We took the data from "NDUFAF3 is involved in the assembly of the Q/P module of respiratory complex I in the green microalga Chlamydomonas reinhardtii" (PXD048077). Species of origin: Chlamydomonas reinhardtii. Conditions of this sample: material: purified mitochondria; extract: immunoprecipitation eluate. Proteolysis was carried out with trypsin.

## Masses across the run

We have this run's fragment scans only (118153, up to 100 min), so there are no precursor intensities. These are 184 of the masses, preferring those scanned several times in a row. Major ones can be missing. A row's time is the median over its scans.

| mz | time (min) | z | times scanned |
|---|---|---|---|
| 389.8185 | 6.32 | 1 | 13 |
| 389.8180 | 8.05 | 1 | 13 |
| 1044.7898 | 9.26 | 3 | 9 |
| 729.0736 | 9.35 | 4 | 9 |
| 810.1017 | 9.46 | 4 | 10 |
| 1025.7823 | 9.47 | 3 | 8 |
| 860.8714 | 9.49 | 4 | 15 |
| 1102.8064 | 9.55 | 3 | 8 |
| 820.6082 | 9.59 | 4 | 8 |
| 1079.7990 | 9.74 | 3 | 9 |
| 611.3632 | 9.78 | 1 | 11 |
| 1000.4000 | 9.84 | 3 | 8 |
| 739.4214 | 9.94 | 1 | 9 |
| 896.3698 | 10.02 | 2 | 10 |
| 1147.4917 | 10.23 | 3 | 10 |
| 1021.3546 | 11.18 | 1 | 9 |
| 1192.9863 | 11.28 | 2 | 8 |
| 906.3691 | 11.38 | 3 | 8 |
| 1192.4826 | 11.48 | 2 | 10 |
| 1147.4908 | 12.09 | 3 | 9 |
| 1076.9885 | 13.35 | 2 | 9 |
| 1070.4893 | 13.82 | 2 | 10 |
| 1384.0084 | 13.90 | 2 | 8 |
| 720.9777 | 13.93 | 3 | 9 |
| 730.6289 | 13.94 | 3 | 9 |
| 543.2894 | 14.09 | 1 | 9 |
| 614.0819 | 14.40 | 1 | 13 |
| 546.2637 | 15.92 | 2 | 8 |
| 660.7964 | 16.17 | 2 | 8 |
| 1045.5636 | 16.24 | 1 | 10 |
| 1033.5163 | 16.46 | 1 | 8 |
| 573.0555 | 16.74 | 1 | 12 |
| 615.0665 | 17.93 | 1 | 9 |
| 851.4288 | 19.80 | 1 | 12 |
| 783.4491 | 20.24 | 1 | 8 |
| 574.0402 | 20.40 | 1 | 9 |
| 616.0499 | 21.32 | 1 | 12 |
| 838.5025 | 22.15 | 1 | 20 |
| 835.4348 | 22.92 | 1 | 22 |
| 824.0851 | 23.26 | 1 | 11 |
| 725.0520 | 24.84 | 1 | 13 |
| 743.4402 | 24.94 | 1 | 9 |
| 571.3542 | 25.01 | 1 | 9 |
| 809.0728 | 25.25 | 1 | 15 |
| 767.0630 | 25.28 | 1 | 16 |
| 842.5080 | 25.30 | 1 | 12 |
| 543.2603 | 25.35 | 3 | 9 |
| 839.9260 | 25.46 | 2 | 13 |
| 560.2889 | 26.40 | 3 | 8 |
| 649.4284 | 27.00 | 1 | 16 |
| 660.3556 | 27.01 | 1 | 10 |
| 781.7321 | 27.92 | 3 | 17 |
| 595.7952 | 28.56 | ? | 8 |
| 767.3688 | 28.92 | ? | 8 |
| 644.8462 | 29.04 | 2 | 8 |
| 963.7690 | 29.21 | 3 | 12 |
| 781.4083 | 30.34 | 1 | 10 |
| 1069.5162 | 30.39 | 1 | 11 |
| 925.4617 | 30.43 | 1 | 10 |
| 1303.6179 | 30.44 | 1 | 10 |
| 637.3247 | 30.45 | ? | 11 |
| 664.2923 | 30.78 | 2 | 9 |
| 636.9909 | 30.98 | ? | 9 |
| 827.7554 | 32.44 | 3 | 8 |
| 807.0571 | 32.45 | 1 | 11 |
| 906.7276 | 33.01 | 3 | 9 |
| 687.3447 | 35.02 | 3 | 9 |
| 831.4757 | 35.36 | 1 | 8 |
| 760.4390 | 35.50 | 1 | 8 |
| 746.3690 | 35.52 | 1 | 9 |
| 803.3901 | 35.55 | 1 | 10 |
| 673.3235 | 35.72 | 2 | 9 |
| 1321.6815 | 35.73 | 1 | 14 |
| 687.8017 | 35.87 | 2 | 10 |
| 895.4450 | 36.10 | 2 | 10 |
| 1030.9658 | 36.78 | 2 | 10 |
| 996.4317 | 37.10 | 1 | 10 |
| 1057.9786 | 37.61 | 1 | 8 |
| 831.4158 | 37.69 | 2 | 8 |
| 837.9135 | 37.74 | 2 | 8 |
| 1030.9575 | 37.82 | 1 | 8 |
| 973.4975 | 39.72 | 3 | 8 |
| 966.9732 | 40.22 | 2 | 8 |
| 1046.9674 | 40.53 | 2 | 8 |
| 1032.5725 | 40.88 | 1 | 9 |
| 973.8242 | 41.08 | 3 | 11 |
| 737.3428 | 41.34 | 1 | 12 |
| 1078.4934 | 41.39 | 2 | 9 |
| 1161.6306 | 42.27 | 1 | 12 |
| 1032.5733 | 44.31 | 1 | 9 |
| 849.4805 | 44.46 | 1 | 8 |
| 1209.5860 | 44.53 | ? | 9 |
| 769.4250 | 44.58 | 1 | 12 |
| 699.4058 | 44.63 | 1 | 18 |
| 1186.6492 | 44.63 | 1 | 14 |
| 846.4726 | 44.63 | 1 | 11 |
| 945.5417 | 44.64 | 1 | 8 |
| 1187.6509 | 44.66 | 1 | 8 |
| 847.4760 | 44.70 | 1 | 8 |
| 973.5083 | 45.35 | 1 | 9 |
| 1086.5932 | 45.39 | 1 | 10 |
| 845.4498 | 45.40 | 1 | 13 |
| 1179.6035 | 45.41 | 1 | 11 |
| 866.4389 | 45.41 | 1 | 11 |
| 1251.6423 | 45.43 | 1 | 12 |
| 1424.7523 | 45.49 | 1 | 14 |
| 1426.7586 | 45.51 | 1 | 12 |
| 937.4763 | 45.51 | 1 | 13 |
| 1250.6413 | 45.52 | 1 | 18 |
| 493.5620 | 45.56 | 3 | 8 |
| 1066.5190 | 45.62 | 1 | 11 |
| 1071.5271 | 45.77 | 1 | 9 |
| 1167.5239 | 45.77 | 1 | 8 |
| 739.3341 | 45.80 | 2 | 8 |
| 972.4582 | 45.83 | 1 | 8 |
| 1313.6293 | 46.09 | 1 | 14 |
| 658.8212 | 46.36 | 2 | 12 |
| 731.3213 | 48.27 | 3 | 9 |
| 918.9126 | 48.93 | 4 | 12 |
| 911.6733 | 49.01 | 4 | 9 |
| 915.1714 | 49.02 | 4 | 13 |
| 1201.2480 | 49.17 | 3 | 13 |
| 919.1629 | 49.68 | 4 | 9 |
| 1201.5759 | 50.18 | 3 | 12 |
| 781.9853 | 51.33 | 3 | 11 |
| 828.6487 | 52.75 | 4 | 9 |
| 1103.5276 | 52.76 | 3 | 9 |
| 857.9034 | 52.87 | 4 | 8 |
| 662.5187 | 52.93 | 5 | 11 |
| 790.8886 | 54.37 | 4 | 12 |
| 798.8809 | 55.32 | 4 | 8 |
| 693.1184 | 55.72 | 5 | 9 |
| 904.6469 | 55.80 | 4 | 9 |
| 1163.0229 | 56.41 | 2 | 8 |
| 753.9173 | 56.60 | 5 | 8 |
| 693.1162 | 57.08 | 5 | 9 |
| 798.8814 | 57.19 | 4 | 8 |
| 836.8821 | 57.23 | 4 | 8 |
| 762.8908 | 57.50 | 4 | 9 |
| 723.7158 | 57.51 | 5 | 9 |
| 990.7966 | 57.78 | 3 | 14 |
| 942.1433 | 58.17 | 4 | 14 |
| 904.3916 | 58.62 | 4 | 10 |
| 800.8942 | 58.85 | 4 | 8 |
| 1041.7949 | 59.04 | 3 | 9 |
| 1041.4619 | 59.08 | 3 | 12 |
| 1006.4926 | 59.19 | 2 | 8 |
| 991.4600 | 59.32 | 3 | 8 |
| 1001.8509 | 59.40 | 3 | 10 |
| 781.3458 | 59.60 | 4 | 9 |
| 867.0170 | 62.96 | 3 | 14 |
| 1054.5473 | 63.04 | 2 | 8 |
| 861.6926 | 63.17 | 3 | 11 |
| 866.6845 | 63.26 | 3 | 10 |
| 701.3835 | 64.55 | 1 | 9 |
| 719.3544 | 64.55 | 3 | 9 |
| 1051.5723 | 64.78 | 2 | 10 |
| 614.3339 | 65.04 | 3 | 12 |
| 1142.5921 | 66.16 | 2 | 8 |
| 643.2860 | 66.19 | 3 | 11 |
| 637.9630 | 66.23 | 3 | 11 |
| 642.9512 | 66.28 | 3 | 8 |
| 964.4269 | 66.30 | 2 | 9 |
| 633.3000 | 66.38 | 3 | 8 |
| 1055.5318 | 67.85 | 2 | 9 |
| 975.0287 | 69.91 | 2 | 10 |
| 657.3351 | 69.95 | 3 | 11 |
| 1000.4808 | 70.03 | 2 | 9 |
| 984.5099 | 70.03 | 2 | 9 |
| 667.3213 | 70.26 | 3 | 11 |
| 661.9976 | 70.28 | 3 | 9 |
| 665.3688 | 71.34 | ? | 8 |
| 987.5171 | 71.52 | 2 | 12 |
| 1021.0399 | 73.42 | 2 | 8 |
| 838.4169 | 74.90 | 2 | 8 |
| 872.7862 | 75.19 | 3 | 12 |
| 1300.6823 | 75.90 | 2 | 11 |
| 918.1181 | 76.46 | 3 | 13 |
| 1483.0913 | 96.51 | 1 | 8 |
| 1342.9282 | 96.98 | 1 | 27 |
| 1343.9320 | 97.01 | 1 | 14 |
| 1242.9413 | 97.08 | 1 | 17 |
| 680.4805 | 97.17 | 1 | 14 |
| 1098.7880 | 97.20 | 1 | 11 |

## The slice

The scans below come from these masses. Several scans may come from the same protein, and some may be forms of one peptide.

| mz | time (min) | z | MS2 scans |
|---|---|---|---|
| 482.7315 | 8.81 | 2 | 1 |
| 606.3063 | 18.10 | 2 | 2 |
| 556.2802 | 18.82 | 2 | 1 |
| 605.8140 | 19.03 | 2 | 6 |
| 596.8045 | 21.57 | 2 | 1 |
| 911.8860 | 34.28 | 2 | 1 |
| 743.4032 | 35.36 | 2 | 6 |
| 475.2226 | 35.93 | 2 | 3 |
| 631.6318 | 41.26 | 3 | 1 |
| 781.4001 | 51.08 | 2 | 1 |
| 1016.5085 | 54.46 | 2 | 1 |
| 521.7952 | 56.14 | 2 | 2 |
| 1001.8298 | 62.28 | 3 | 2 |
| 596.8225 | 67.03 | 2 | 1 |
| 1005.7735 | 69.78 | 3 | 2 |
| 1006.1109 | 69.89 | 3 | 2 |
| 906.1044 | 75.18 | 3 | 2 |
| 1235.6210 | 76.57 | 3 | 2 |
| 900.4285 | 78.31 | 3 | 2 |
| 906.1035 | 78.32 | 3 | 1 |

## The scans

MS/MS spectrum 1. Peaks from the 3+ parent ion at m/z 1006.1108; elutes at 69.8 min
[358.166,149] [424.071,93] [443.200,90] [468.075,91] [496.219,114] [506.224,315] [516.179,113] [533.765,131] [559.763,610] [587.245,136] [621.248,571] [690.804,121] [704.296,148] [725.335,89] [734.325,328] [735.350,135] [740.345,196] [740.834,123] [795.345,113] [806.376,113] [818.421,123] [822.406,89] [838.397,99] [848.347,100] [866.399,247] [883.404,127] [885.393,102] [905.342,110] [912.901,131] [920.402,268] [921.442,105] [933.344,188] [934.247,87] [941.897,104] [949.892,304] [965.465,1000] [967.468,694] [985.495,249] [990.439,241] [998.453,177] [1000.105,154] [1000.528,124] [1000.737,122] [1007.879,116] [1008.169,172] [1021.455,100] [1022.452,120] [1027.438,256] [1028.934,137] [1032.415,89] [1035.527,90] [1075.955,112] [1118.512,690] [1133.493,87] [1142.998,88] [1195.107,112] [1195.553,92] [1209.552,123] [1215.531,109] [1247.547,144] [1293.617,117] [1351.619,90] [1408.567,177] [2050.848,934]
Call: DVWWHAAVPMQSAEC(+57.02)EPTWLDSEDR via the M+1 peak (prob. 70%) / DVWWHAAVPMQ(+0.98)SAEC(+57.02)EPTWLDSEDR (prob. 20%) / something else (prob. 10%)
Deamidation and a 13C precursor both add about 1 Da.
Peak labels, assuming the first:
506.224 → y4+
516.179 → internal-EC(+57.02)EP
559.763 → y9++
621.248 → y5+
704.296 → y11++
734.325 → y6+
740.345 → b13++
795.345 → b6+
838.397 → a7+
866.399 → b7+
920.402 → y7+
965.465 → b8+
1000.105 → prec-NH3+++
1021.455 → y8+
1022.452 → y8+ 13C
1118.512 → y9+
1247.547 → y10+
2050.848 → y17+

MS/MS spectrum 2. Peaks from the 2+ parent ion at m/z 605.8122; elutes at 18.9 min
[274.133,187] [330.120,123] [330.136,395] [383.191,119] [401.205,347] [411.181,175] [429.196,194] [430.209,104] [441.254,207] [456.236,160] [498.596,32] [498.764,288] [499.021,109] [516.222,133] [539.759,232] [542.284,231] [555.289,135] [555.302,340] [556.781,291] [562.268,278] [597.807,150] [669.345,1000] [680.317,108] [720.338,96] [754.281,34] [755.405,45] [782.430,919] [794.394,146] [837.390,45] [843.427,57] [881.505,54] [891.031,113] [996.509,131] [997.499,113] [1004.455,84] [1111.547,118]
Call: VDDVINVSGHR (prob. 90%) / VDDVLNVSGHR (prob. 5%)
Mass alone cannot separate the I and L versions.
Peak labels, assuming the first:
330.136 → b3+
401.205 → a4+
411.181 → b4-H2O+
429.196 → b4+
441.254 → y8++
456.236 → y4+
498.764 → y9++
542.284 → b5+
555.302 → y5+
669.345 → y6+
755.405 → b7+
782.430 → y7+
881.505 → y8+
996.509 → y9+
1111.547 → y10+

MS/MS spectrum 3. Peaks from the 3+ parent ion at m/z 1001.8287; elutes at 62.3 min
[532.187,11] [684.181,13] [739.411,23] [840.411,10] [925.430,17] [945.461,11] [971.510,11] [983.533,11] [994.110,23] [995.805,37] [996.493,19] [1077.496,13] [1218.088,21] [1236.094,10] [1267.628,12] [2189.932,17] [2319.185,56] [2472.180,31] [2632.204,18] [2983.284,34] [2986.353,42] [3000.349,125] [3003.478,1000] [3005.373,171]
Call: IGTAEVESALTEHPDC(+57.02)AEAAVIGVDHALK (prob. 60%) / something else (prob. 40%)
Peak labels:
739.411 → y7+
840.411 → b9-H2O+
971.510 → b10+
3003.478 → prec+

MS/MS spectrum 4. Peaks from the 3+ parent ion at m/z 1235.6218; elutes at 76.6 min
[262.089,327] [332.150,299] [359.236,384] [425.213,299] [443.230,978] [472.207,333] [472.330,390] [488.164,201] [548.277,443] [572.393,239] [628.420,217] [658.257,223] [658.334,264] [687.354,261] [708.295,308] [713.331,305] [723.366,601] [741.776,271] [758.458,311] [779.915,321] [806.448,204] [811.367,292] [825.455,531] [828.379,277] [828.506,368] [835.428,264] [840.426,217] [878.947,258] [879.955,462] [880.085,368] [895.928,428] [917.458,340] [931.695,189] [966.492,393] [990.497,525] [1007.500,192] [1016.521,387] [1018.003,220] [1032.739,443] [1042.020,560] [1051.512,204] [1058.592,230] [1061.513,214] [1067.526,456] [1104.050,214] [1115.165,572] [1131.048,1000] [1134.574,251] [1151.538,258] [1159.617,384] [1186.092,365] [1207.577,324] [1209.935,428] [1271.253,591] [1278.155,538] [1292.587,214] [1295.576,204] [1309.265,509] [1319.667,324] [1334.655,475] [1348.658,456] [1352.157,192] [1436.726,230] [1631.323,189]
Call: AGSAGVPFFGVC(+57.02)PVVLDPTTGNEIC(+57.02)TTEAEGVLALR (prob. 90%)
Peak labels:
332.150 → internal-TTE
359.236 → y3+
425.213 → b6-H2O+
443.230 → b6+
472.330 → y4+
628.420 → y6+
687.354 → b8+
828.506 → y8+
917.458 → y17++
990.497 → b11+
1007.500 → y19-H2O++
1016.521 → y19++
1058.592 → y10+
1159.617 → y11+
1278.155 → y24++
1319.667 → y12+

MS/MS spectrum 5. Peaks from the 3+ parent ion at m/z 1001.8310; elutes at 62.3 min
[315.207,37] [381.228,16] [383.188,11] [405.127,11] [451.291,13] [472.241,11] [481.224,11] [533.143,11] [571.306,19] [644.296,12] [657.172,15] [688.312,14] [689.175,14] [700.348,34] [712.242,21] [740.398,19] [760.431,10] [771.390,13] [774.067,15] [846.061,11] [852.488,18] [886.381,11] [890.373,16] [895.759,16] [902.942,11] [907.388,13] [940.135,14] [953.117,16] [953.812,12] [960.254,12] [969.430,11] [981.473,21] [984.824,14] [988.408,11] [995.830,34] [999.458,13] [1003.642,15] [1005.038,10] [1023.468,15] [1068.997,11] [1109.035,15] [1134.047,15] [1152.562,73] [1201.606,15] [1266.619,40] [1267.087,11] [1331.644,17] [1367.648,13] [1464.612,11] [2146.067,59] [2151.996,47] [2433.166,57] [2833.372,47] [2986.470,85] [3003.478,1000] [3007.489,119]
Call: IGTAEVESALTEHPDC(+57.02)AEAAVIGVDHALK (prob. 90%)
Peak labels:
472.241 → b5+
571.306 → b6+
700.348 → b7+
852.488 → y8+
995.830 → prec-H2O+++
1109.035 → y21++
1152.562 → y22++
1201.606 → b12+
1266.619 → y24++
2146.067 → y20+
2151.996 → b21+
2433.166 → y23+
2833.372 → y27+
3003.478 → prec+

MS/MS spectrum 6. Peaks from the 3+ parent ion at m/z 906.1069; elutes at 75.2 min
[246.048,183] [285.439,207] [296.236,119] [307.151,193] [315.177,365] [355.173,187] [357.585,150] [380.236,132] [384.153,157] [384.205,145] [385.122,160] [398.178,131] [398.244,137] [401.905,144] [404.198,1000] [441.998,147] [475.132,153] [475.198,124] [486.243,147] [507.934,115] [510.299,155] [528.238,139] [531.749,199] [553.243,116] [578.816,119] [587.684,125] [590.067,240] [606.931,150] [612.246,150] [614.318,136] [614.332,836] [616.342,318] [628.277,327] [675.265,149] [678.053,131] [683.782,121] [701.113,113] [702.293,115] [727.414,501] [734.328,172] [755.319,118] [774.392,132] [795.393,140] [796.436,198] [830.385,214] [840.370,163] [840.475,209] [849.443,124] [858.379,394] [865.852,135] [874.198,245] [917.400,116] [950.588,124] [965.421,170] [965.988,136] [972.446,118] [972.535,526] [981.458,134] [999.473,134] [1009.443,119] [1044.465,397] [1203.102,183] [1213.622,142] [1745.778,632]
Call: C(+57.02)PVVDTWWQTETGNAMLIPLPC(+57.02)K (prob. 90%)
Peak labels:
404.198 → y3+
553.243 → b5-H2O+
578.816 → y10++
614.332 → y5+
727.414 → y6+
830.385 → a7+
840.370 → b7-H2O+
858.379 → b7+
1044.465 → b8+
1213.622 → y11+
1745.778 → b15+

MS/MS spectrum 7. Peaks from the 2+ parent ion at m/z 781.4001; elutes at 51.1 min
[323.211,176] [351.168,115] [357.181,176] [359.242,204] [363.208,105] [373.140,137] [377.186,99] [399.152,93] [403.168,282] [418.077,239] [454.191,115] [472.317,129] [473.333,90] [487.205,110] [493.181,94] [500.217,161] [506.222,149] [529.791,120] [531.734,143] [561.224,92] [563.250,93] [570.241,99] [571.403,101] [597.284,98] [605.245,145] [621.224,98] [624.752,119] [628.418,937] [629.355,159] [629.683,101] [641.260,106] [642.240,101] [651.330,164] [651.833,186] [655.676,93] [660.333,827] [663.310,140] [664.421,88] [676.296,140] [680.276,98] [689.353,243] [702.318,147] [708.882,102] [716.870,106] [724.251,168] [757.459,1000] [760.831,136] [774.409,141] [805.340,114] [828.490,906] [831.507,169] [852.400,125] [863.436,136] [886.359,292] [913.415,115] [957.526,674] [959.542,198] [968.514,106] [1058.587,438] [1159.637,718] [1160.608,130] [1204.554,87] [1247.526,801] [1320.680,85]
Compared with scan 4, the neutral mass is about 2143.06 Da lighter. The peaks in common include that scan's y3+, y6+, y8+, y10+ and y11+.
Call: EIC(+57.02)TTEAEGVLALR (prob. 99%)
Peak labels:
359.242 → y3+
403.168 → b3+
472.317 → y4+
529.791 → y10++
571.403 → y5+
628.418 → y6+
651.330 → y12-H2O++
651.833 → y12-NH3++
660.333 → y12++
716.870 → y13++
757.459 → y7+
805.340 → b7+
828.490 → y8+
957.526 → y9+
1058.587 → y10+
1159.637 → y11+

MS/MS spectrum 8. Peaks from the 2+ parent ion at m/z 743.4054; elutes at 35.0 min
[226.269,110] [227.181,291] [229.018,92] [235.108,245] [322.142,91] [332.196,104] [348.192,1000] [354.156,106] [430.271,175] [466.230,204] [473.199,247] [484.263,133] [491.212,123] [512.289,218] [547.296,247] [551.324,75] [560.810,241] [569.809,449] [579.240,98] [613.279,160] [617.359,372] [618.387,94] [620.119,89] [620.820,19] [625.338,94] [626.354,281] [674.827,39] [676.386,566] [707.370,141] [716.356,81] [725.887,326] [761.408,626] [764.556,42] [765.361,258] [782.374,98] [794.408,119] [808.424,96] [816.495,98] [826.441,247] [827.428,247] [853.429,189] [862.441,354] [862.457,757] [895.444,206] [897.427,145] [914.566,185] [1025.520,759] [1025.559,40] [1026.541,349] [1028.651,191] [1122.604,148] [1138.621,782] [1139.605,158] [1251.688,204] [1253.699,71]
Call: SFLLYTSGSTGKPK (prob. 90%)
Peak labels:
235.108 → b2+
348.192 → b3+
560.810 → y11-H2O++
569.809 → y11++
617.359 → y6+
626.354 → y12++
707.370 → b6-H2O+
761.408 → y8+
794.408 → b7-H2O+
862.457 → y9+
1025.520 → y10+
1138.621 → y11+
1251.688 → y12+

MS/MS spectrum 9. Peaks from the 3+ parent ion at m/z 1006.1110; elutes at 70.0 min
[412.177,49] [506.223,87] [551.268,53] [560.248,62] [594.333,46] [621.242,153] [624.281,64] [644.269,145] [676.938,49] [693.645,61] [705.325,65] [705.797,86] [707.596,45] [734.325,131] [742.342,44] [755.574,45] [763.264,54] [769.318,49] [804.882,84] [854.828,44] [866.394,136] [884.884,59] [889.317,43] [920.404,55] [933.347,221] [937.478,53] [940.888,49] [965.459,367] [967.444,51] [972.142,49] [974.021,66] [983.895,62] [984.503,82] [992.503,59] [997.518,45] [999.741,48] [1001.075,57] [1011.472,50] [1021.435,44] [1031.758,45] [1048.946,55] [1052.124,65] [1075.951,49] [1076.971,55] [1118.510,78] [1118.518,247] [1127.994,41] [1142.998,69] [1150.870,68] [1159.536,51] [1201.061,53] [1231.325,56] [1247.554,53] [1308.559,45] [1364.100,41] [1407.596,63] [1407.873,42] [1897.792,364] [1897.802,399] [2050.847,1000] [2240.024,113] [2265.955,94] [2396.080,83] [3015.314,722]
Call: DVWWHAAVPMQSAEC(+57.02)EPTWLDSEDR via the M+1 peak (prob. 80%) / DVWWHAAVPMQ(+0.98)SAEC(+57.02)EPTWLDSEDR (prob. 10%)
Deamidation and a 13C precursor both add about 1 Da.
Peak labels, assuming the first:
506.223 → y4+
621.242 → y5+
624.281 → y10++
644.269 → internal-PMQSAE
734.325 → y6+
804.882 → b14++
866.394 → b7+
884.884 → b15++
920.404 → y7+
940.888 → b16-NH3++
965.459 → b8+
1118.510 → y9+
1247.554 → y10+
1407.596 → y11+
1897.802 → b16+
2050.847 → y17+
3015.314 → prec+

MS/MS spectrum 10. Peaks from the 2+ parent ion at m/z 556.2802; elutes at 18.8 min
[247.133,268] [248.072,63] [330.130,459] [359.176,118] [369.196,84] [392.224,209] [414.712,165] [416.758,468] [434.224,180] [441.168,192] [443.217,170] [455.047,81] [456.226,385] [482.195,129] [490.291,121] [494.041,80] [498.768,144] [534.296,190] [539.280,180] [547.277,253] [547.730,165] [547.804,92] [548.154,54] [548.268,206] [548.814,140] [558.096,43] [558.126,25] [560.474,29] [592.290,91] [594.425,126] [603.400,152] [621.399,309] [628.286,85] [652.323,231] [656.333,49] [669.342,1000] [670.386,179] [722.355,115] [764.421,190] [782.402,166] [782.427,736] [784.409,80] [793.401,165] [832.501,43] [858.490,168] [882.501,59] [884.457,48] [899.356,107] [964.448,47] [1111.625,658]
Relative to scan 2, this peptide measures about 99.06 Da lighter. Shared peaks include that scan's y4+, y6+, y7+ and y9++. Moved by the same mass: scan 2's b4+ to 330.130 (b3+ here), b5+ to 443.217 (b4+ here), b7+ to 656.333 (b6+ here).
Call: DDVINVSGHR (prob. 90%) / DDVLNVSGHR (prob. 10%)
Mass alone cannot separate the I and L versions.
Peak labels, assuming the first:
330.130 → b3+
369.196 → y3+
443.217 → b4+
456.226 → y4+
498.768 → y9++
547.277 → prec-H2O++
652.323 → y6-NH3+
656.333 → b6+
669.342 → y6+
764.421 → y7-H2O+
782.427 → y7+

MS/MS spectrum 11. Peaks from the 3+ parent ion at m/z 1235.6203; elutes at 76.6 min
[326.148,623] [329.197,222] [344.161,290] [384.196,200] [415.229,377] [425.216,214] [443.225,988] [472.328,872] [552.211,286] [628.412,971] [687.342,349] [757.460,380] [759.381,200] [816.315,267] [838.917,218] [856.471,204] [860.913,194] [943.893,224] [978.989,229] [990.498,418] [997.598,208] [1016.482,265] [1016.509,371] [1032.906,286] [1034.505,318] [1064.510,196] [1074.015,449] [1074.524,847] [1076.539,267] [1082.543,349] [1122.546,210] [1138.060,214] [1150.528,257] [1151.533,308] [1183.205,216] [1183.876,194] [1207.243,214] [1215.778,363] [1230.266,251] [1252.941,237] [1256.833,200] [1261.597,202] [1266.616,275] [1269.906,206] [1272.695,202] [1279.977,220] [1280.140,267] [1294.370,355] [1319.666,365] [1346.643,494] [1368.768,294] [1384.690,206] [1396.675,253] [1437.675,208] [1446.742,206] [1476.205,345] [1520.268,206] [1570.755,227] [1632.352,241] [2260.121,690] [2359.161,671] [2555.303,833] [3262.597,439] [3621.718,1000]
Same precursor as scan 4 and at about the same time. Shared peaks include that scan's b6+, b8+, b11+, y4+, y6+, y12+ and y19++.
Call: AGSAGVPFFGVC(+57.02)PVVLDPTTGNEIC(+57.02)TTEAEGVLALR (prob. 90%)
Peak labels:
326.148 → b5-H2O+
344.161 → b5+
415.229 → a6+
425.216 → b6-H2O+
443.225 → b6+
472.328 → y4+
628.412 → y6+
687.342 → b8+
757.460 → y7+
990.498 → b11+
1016.509 → y19++
1074.015 → y20++
1074.524 → y20++ 13C
1122.546 → a12+
1150.528 → b12+
1151.533 → b12+ 13C
1319.666 → y12+
1346.643 → b14+
2260.121 → y21+
2359.161 → y22+
2555.303 → y24+
3262.597 → y30+

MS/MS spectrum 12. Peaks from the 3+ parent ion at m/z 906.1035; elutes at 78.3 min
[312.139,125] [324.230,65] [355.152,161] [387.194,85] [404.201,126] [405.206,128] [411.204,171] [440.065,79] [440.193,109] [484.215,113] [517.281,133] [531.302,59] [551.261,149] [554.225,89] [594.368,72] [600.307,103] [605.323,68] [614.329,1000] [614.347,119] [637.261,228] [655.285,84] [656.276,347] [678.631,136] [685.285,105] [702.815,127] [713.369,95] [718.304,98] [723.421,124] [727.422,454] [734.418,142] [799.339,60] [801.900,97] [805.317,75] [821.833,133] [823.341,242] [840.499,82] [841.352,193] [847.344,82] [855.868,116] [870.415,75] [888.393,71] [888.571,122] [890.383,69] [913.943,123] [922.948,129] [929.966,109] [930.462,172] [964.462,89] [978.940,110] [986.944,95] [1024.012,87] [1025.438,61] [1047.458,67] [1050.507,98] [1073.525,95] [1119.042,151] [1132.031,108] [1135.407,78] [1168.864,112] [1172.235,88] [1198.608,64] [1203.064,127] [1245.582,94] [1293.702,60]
The same precursor as scan 6, but 3 min later. Shared peaks include scan 6's y3+, y5+ and y6+.
Call: C(+57.02)PVVDTWWQTETGNAMLIPLPC(+57.02)K (prob. 90%)
Peak labels:
324.230 → internal-LIP
404.201 → y3+
517.281 → y4+
614.329 → y5+
713.369 → y13-H2O++
727.422 → y6+
840.499 → y7+
929.966 → y16++
930.462 → y16++ 13C
1073.525 → y18++

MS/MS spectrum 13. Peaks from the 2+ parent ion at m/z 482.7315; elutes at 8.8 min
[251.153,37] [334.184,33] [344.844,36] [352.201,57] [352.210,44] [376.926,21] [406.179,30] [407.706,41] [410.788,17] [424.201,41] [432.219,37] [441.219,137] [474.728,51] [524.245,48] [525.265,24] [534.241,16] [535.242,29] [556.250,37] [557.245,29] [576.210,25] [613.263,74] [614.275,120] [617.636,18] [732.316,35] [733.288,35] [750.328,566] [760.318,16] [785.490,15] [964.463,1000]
Call: TLHGDHER (prob. 99%)
Peak labels:
334.184 → b3-H2O+
352.201 → b3+
424.201 → y3-NH3+
441.219 → y3+
524.245 → b5+
556.250 → y4+
613.263 → y5+
732.316 → y6-H2O+
733.288 → y6-NH3+
750.328 → y6+
964.463 → prec+

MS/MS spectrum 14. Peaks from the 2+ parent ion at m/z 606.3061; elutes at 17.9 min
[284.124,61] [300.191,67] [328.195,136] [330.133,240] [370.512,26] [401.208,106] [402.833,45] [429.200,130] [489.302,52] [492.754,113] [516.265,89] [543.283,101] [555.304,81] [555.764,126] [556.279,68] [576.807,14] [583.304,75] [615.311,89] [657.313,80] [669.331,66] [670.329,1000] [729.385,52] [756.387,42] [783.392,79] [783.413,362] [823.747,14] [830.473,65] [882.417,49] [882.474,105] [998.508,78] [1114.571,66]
Against scan 2, the neutral mass is about 0.99 Da heavier. Shared peaks include scan 2's b3+, b4+ and y5+. Shifted by that mass: that scan's b7+ to 756.387, y6+ to 670.329, y7+ to 783.413, y8+ to 882.474.
Call: VDDVIN(+0.98)VSGHR (prob. 90%) / VDDVLN(+0.98)VSGHR (prob. 10%)
Mass alone cannot separate the I and L versions.
Peak labels, assuming the first:
330.133 → b3+
401.208 → a4+
429.200 → b4+
555.304 → y5+
657.313 → b6+
670.329 → y6+
756.387 → b7+
783.413 → y7+
882.417 → b9-H2O+
882.474 → y8+

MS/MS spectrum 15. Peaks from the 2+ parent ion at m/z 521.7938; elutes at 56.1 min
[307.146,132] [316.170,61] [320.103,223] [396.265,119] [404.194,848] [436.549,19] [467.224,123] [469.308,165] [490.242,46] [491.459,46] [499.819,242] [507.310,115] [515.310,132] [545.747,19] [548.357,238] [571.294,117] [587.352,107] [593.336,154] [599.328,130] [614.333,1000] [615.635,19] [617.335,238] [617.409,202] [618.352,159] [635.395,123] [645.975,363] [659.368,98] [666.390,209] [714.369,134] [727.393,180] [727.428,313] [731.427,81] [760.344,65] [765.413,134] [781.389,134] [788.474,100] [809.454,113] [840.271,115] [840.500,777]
Relative to scan 12, this peptide measures about 1673.72 Da lighter. The peaks in common include scan 12's y3+, y5+, y6+ and y7+.
Call: AMLIPLPC(+57.02)K (prob. 99%)
Peak labels:
307.146 → y2+
316.170 → b3+
404.194 → y3+
614.333 → y5+
727.428 → y6+
840.500 → y7+

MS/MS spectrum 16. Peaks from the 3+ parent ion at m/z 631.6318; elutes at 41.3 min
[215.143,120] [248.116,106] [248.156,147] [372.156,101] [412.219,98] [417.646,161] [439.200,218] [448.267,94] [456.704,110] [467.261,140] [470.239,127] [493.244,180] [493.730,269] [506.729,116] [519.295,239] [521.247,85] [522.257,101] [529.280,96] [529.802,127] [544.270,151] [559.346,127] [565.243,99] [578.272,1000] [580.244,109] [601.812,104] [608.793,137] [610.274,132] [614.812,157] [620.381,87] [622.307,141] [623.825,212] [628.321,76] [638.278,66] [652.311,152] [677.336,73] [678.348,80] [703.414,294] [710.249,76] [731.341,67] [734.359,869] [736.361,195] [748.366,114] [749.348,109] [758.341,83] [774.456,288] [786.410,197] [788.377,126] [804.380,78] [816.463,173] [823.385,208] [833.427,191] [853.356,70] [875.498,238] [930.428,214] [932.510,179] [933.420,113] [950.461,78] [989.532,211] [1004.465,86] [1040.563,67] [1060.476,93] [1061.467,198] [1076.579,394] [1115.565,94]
Call: GVVHC(+57.02)VGGYMVGVGVSC(+57.02)R (prob. 90%)
Peak labels:
521.247 → y4+
578.272 → y5+
652.311 → b6+
677.336 → y6+
734.359 → y7+
736.361 → b15++
748.366 → b8-H2O+
833.427 → y8+
1060.476 → b10+

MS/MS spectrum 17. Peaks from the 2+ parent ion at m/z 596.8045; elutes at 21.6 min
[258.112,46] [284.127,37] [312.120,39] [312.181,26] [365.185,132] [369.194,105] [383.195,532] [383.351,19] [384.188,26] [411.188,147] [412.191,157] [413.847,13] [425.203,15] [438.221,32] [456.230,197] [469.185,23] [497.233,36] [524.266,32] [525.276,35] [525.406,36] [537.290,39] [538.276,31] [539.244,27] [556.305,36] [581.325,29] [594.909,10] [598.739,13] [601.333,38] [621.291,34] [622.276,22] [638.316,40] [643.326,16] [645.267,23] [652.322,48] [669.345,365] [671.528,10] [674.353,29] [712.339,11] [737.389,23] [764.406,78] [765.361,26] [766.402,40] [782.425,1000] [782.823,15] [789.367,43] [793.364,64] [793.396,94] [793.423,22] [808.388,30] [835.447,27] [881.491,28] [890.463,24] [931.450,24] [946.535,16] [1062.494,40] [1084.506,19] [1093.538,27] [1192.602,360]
Call: VD(-18.01)DVINVSGHR (prob. 40%) / VDD(-18.01)VINVSGHR (prob. 40%) / something else (prob. 20%)
Positional isomers that this scan does not fully resolve.
Peak labels, assuming the first:
284.127 → a3+
312.120 → b3+
312.181 → y2+
369.194 → y3+
383.195 → a4+
411.188 → b4+
425.203 → internal-D(-18.01)DVI
438.221 → y4-H2O+
456.230 → y4+
524.266 → b5+
537.290 → y5-H2O+
538.276 → y5-NH3+
621.291 → b6-NH3+
638.316 → b6+
652.322 → y6-NH3+
669.345 → y6+
737.389 → b7+
764.406 → y7-H2O+
782.425 → y7+
881.491 → y8+
1093.538 → y10+
1192.602 → prec+

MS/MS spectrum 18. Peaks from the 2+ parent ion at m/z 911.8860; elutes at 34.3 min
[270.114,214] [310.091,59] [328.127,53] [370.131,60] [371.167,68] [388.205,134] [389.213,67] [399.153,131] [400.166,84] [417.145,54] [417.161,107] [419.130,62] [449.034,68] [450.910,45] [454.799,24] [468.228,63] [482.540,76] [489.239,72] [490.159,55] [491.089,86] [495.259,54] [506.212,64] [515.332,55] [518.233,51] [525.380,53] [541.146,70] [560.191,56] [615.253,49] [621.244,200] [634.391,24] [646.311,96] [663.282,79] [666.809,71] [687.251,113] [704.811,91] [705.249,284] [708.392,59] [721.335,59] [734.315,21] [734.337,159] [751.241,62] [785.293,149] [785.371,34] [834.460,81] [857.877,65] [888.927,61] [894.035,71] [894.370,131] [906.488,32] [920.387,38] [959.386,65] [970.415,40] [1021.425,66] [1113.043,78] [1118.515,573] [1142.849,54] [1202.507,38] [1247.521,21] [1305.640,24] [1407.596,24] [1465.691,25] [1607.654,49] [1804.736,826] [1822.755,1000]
Call: QSAEC(+57.02)EPTWLDSEDR (prob. 85%) / something else (prob. 15%)
Peak labels:
399.153 → b4-NH3+
490.159 → internal-AEC(+57.02)E
506.212 → y4+
621.244 → y5+
687.251 → b6-H2O+
705.249 → b6+
734.337 → y6+
1118.515 → y9+
1202.507 → b10+
1407.596 → y11+
1607.654 → y13+
1822.755 → prec+

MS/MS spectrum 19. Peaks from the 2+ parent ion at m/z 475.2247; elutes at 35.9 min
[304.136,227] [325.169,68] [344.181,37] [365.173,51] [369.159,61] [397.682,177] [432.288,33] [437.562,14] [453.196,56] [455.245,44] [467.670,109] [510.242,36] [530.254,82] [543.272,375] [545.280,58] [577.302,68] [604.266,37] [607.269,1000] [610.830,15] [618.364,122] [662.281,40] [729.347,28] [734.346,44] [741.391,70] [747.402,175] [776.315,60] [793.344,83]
Call: GVWPGM(+15.99)MR (prob. 50%) / GVWPGMM(+15.99)R (prob. 40%)
Positional isomers that this scan does not fully resolve.
Peak labels, assuming the first:
304.136 → y5++
325.169 → b3-H2O+
453.196 → y3+
543.272 → y5-CH4SO+
607.269 → y5+
729.347 → y6-CH4SO+
776.315 → y6-NH3+
793.344 → y6+

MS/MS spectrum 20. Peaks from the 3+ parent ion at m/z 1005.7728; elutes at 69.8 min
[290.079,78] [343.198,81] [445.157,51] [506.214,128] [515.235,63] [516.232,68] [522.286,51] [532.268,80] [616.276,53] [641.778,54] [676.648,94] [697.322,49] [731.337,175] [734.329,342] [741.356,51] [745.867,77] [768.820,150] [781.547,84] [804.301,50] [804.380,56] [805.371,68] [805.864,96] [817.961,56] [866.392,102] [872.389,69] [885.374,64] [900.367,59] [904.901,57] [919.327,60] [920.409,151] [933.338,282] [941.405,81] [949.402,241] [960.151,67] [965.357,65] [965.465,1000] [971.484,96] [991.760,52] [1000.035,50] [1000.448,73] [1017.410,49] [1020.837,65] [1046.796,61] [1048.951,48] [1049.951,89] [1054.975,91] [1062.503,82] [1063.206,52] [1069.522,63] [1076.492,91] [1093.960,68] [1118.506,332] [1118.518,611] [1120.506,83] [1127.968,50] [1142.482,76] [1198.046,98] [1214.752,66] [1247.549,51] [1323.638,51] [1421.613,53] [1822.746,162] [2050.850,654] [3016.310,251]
Relative to scan 18, the neutral mass is about 1192.54 Da heavier. The peaks in common include scan 18's y4+, y6+ and y9+.
Call: DVWWHAAVPMQSAEC(+57.02)EPTWLDSEDR (prob. 90%)
Peak labels:
290.079 → internal-EC(+57.02)
506.214 → y4+
731.337 → b13-H2O++
734.329 → y6+
768.820 → y12++
866.392 → b7+
920.409 → y7+
949.402 → b16++
965.465 → b8+
1017.410 → y17-NH3++
1062.503 → b9+
1118.506 → y9+
1198.046 → b20++
1247.549 → y10+
1822.746 → y15+
2050.850 → y17+

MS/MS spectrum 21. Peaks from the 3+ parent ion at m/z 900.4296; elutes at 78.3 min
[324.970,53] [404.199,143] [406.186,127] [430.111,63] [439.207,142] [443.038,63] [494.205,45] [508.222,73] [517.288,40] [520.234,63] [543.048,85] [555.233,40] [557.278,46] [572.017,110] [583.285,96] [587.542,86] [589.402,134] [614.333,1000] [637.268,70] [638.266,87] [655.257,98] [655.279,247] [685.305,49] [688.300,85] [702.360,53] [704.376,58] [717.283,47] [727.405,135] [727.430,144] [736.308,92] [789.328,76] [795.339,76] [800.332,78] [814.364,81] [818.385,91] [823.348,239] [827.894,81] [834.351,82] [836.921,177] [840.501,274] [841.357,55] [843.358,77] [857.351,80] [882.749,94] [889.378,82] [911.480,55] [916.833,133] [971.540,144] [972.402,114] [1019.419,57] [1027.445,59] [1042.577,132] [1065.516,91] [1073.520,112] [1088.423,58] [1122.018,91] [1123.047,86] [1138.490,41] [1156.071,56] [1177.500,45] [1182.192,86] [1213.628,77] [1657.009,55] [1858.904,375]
Against scan 12, the neutral mass is about 17.02 Da lighter. Recurring here: that scan's y3+, y4+, y5+, y6+, y7+ and y18++.
Call: C(+39.99)PVVDTWWQTETGNAMLIPLPC(+57.02)K (prob. 70%) / something else (prob. 30%)
Peak labels:
404.199 → y3+
439.207 → b4+
517.288 → y4+
614.333 → y5+
637.268 → b6-H2O+
655.279 → b6+
727.405 → y6+
823.348 → b7-H2O+
836.921 → y15++
840.501 → y7+
841.357 → b7+
971.540 → y8+
1027.445 → b8+
1042.577 → y9+
1073.520 → y18++
1122.018 → y19-H2O++
1213.628 → y11+
1858.904 → y16+

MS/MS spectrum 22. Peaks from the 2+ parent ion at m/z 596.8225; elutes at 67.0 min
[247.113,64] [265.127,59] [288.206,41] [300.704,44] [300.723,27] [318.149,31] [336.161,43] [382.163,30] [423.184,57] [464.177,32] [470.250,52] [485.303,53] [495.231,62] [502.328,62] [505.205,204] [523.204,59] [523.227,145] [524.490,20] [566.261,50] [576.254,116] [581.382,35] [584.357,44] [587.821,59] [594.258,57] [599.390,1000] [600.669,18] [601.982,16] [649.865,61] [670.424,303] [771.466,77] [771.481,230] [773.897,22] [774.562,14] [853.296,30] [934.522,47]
Call: (-17.03)-QFYTAPTLLR (prob. 99%)
Peak labels:
288.206 → y2+
485.303 → y4-NH3+
502.328 → y4+
505.205 → b4-H2O+
523.227 → b4+
566.261 → a5+
576.254 → b5-H2O+
581.382 → y5-H2O+
587.821 → prec-H2O++
594.258 → b5+
599.390 → y5+
670.424 → y6+
771.466 → y7+
934.522 → y8+

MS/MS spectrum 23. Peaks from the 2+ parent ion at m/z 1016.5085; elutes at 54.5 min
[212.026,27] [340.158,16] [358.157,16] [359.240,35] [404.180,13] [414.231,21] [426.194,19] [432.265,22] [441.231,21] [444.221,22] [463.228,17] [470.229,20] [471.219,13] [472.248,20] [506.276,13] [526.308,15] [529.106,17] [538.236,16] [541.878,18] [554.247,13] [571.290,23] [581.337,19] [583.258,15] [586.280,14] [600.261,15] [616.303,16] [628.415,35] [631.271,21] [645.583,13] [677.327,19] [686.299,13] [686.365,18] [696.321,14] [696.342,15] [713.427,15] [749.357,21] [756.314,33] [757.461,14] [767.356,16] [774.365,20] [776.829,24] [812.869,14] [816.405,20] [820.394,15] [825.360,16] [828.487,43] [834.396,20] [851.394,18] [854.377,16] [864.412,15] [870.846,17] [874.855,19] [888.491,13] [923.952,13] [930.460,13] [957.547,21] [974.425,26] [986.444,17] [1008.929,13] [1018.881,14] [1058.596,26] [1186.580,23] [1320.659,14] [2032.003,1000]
Against scan 7, this peptide measures about 470.22 Da heavier. Shared peaks include that scan's y3+, y6+, y7+, y8+, y9+ and y10+.
Call: PTTGNEIC(+57.02)TTEAEGVLALR (prob. 90%)
Peak labels:
359.240 → y3+
471.219 → b5+
600.261 → b6+
628.415 → y6+
696.321 → b7-NH3+
757.461 → y7+
828.487 → y8+
957.547 → y9+
974.425 → b9+
1058.596 → y10+
2032.003 → prec+

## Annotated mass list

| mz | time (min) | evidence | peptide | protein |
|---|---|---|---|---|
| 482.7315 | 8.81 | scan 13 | TLHGDHER | Acetyl-coenzyme A synthetase (A8JFR9) |
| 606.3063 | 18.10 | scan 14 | VDDVIN(+0.98)VSGHR | Acetyl-coenzyme A synthetase (A8JFR9) |
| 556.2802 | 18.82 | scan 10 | DDVINVSGHR | Acetyl-coenzyme A synthetase (A8JFR9) |
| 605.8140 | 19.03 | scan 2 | VDDVINVSGHR | Acetyl-coenzyme A synthetase (A8JFR9) |
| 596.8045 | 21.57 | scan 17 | VD(-18.01)DVINVSGHR (site uncertain) | Acetyl-coenzyme A synthetase (A8JFR9) |
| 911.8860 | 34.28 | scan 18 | QSAEC(+57.02)EPTWLDSEDR | Acetyl-coenzyme A synthetase (A8JFR9) |
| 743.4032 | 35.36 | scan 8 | SFLLYTSGSTGKPK | Acetyl-coenzyme A synthetase (A8JFR9) |
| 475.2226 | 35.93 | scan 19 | GVWPGM(+15.99)MR (site uncertain) | Acetyl-coenzyme A synthetase (A8JFR9) |
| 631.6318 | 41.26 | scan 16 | GVVHC(+57.02)VGGYMVGVGVSC(+57.02)R | Acetyl-coenzyme A synthetase (A8JFR9) |
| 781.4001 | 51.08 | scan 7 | EIC(+57.02)TTEAEGVLALR | Acetyl-coenzyme A synthetase (A8JFR9) |
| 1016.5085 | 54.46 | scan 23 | PTTGNEIC(+57.02)TTEAEGVLALR | Acetyl-coenzyme A synthetase (A8JFR9) |
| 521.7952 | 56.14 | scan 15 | AMLIPLPC(+57.02)K | Acetyl-coenzyme A synthetase (A8JFR9) |
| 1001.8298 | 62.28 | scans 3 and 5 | IGTAEVESALTEHPDC(+57.02)AEAAVIGVDHALK | Acetyl-coenzyme A synthetase (A8JFR9) |
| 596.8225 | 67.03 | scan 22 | (-17.03)-QFYTAPTLLR | Acetyl-coenzyme A synthetase (A8JFR9) |
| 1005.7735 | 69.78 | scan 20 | DVWWHAAVPMQSAEC(+57.02)EPTWLDSEDR | Acetyl-coenzyme A synthetase (A8JFR9) |
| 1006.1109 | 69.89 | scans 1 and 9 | DVWWHAAVPMQSAEC(+57.02)EPTWLDSEDR via the M+1 peak (uncertain) | Acetyl-coenzyme A synthetase (A8JFR9) |
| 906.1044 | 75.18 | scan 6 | C(+57.02)PVVDTWWQTETGNAMLIPLPC(+57.02)K | Acetyl-coenzyme A synthetase (A8JFR9) |
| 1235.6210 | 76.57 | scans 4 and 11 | AGSAGVPFFGVC(+57.02)PVVLDPTTGNEIC(+57.02)TTEAEGVLALR | Acetyl-coenzyme A synthetase (A8JFR9) |
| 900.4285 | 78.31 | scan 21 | C(+39.99)PVVDTWWQTETGNAMLIPLPC(+57.02)K (uncertain) | Acetyl-coenzyme A synthetase (A8JFR9), if the peptide is right |
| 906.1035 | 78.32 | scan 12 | C(+57.02)PVVDTWWQTETGNAMLIPLPC(+57.02)K | Acetyl-coenzyme A synthetase (A8JFR9) |

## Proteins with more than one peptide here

- Scans 1, 2, 4, 5, 6, 7, 8, 9, 10, 11, 12, 13, 14, 15, 16, 17, 18, 19, 20, 22 and 23: 15 peptides of Acetyl-coenzyme A synthetase (CHLRE_07g353450v5, A8JFR9). These scans cover residues 251-307, 370-379, 424-446, 452-503 and 536-575 of its 667 residues. Scans 3 and 21 may belong here too.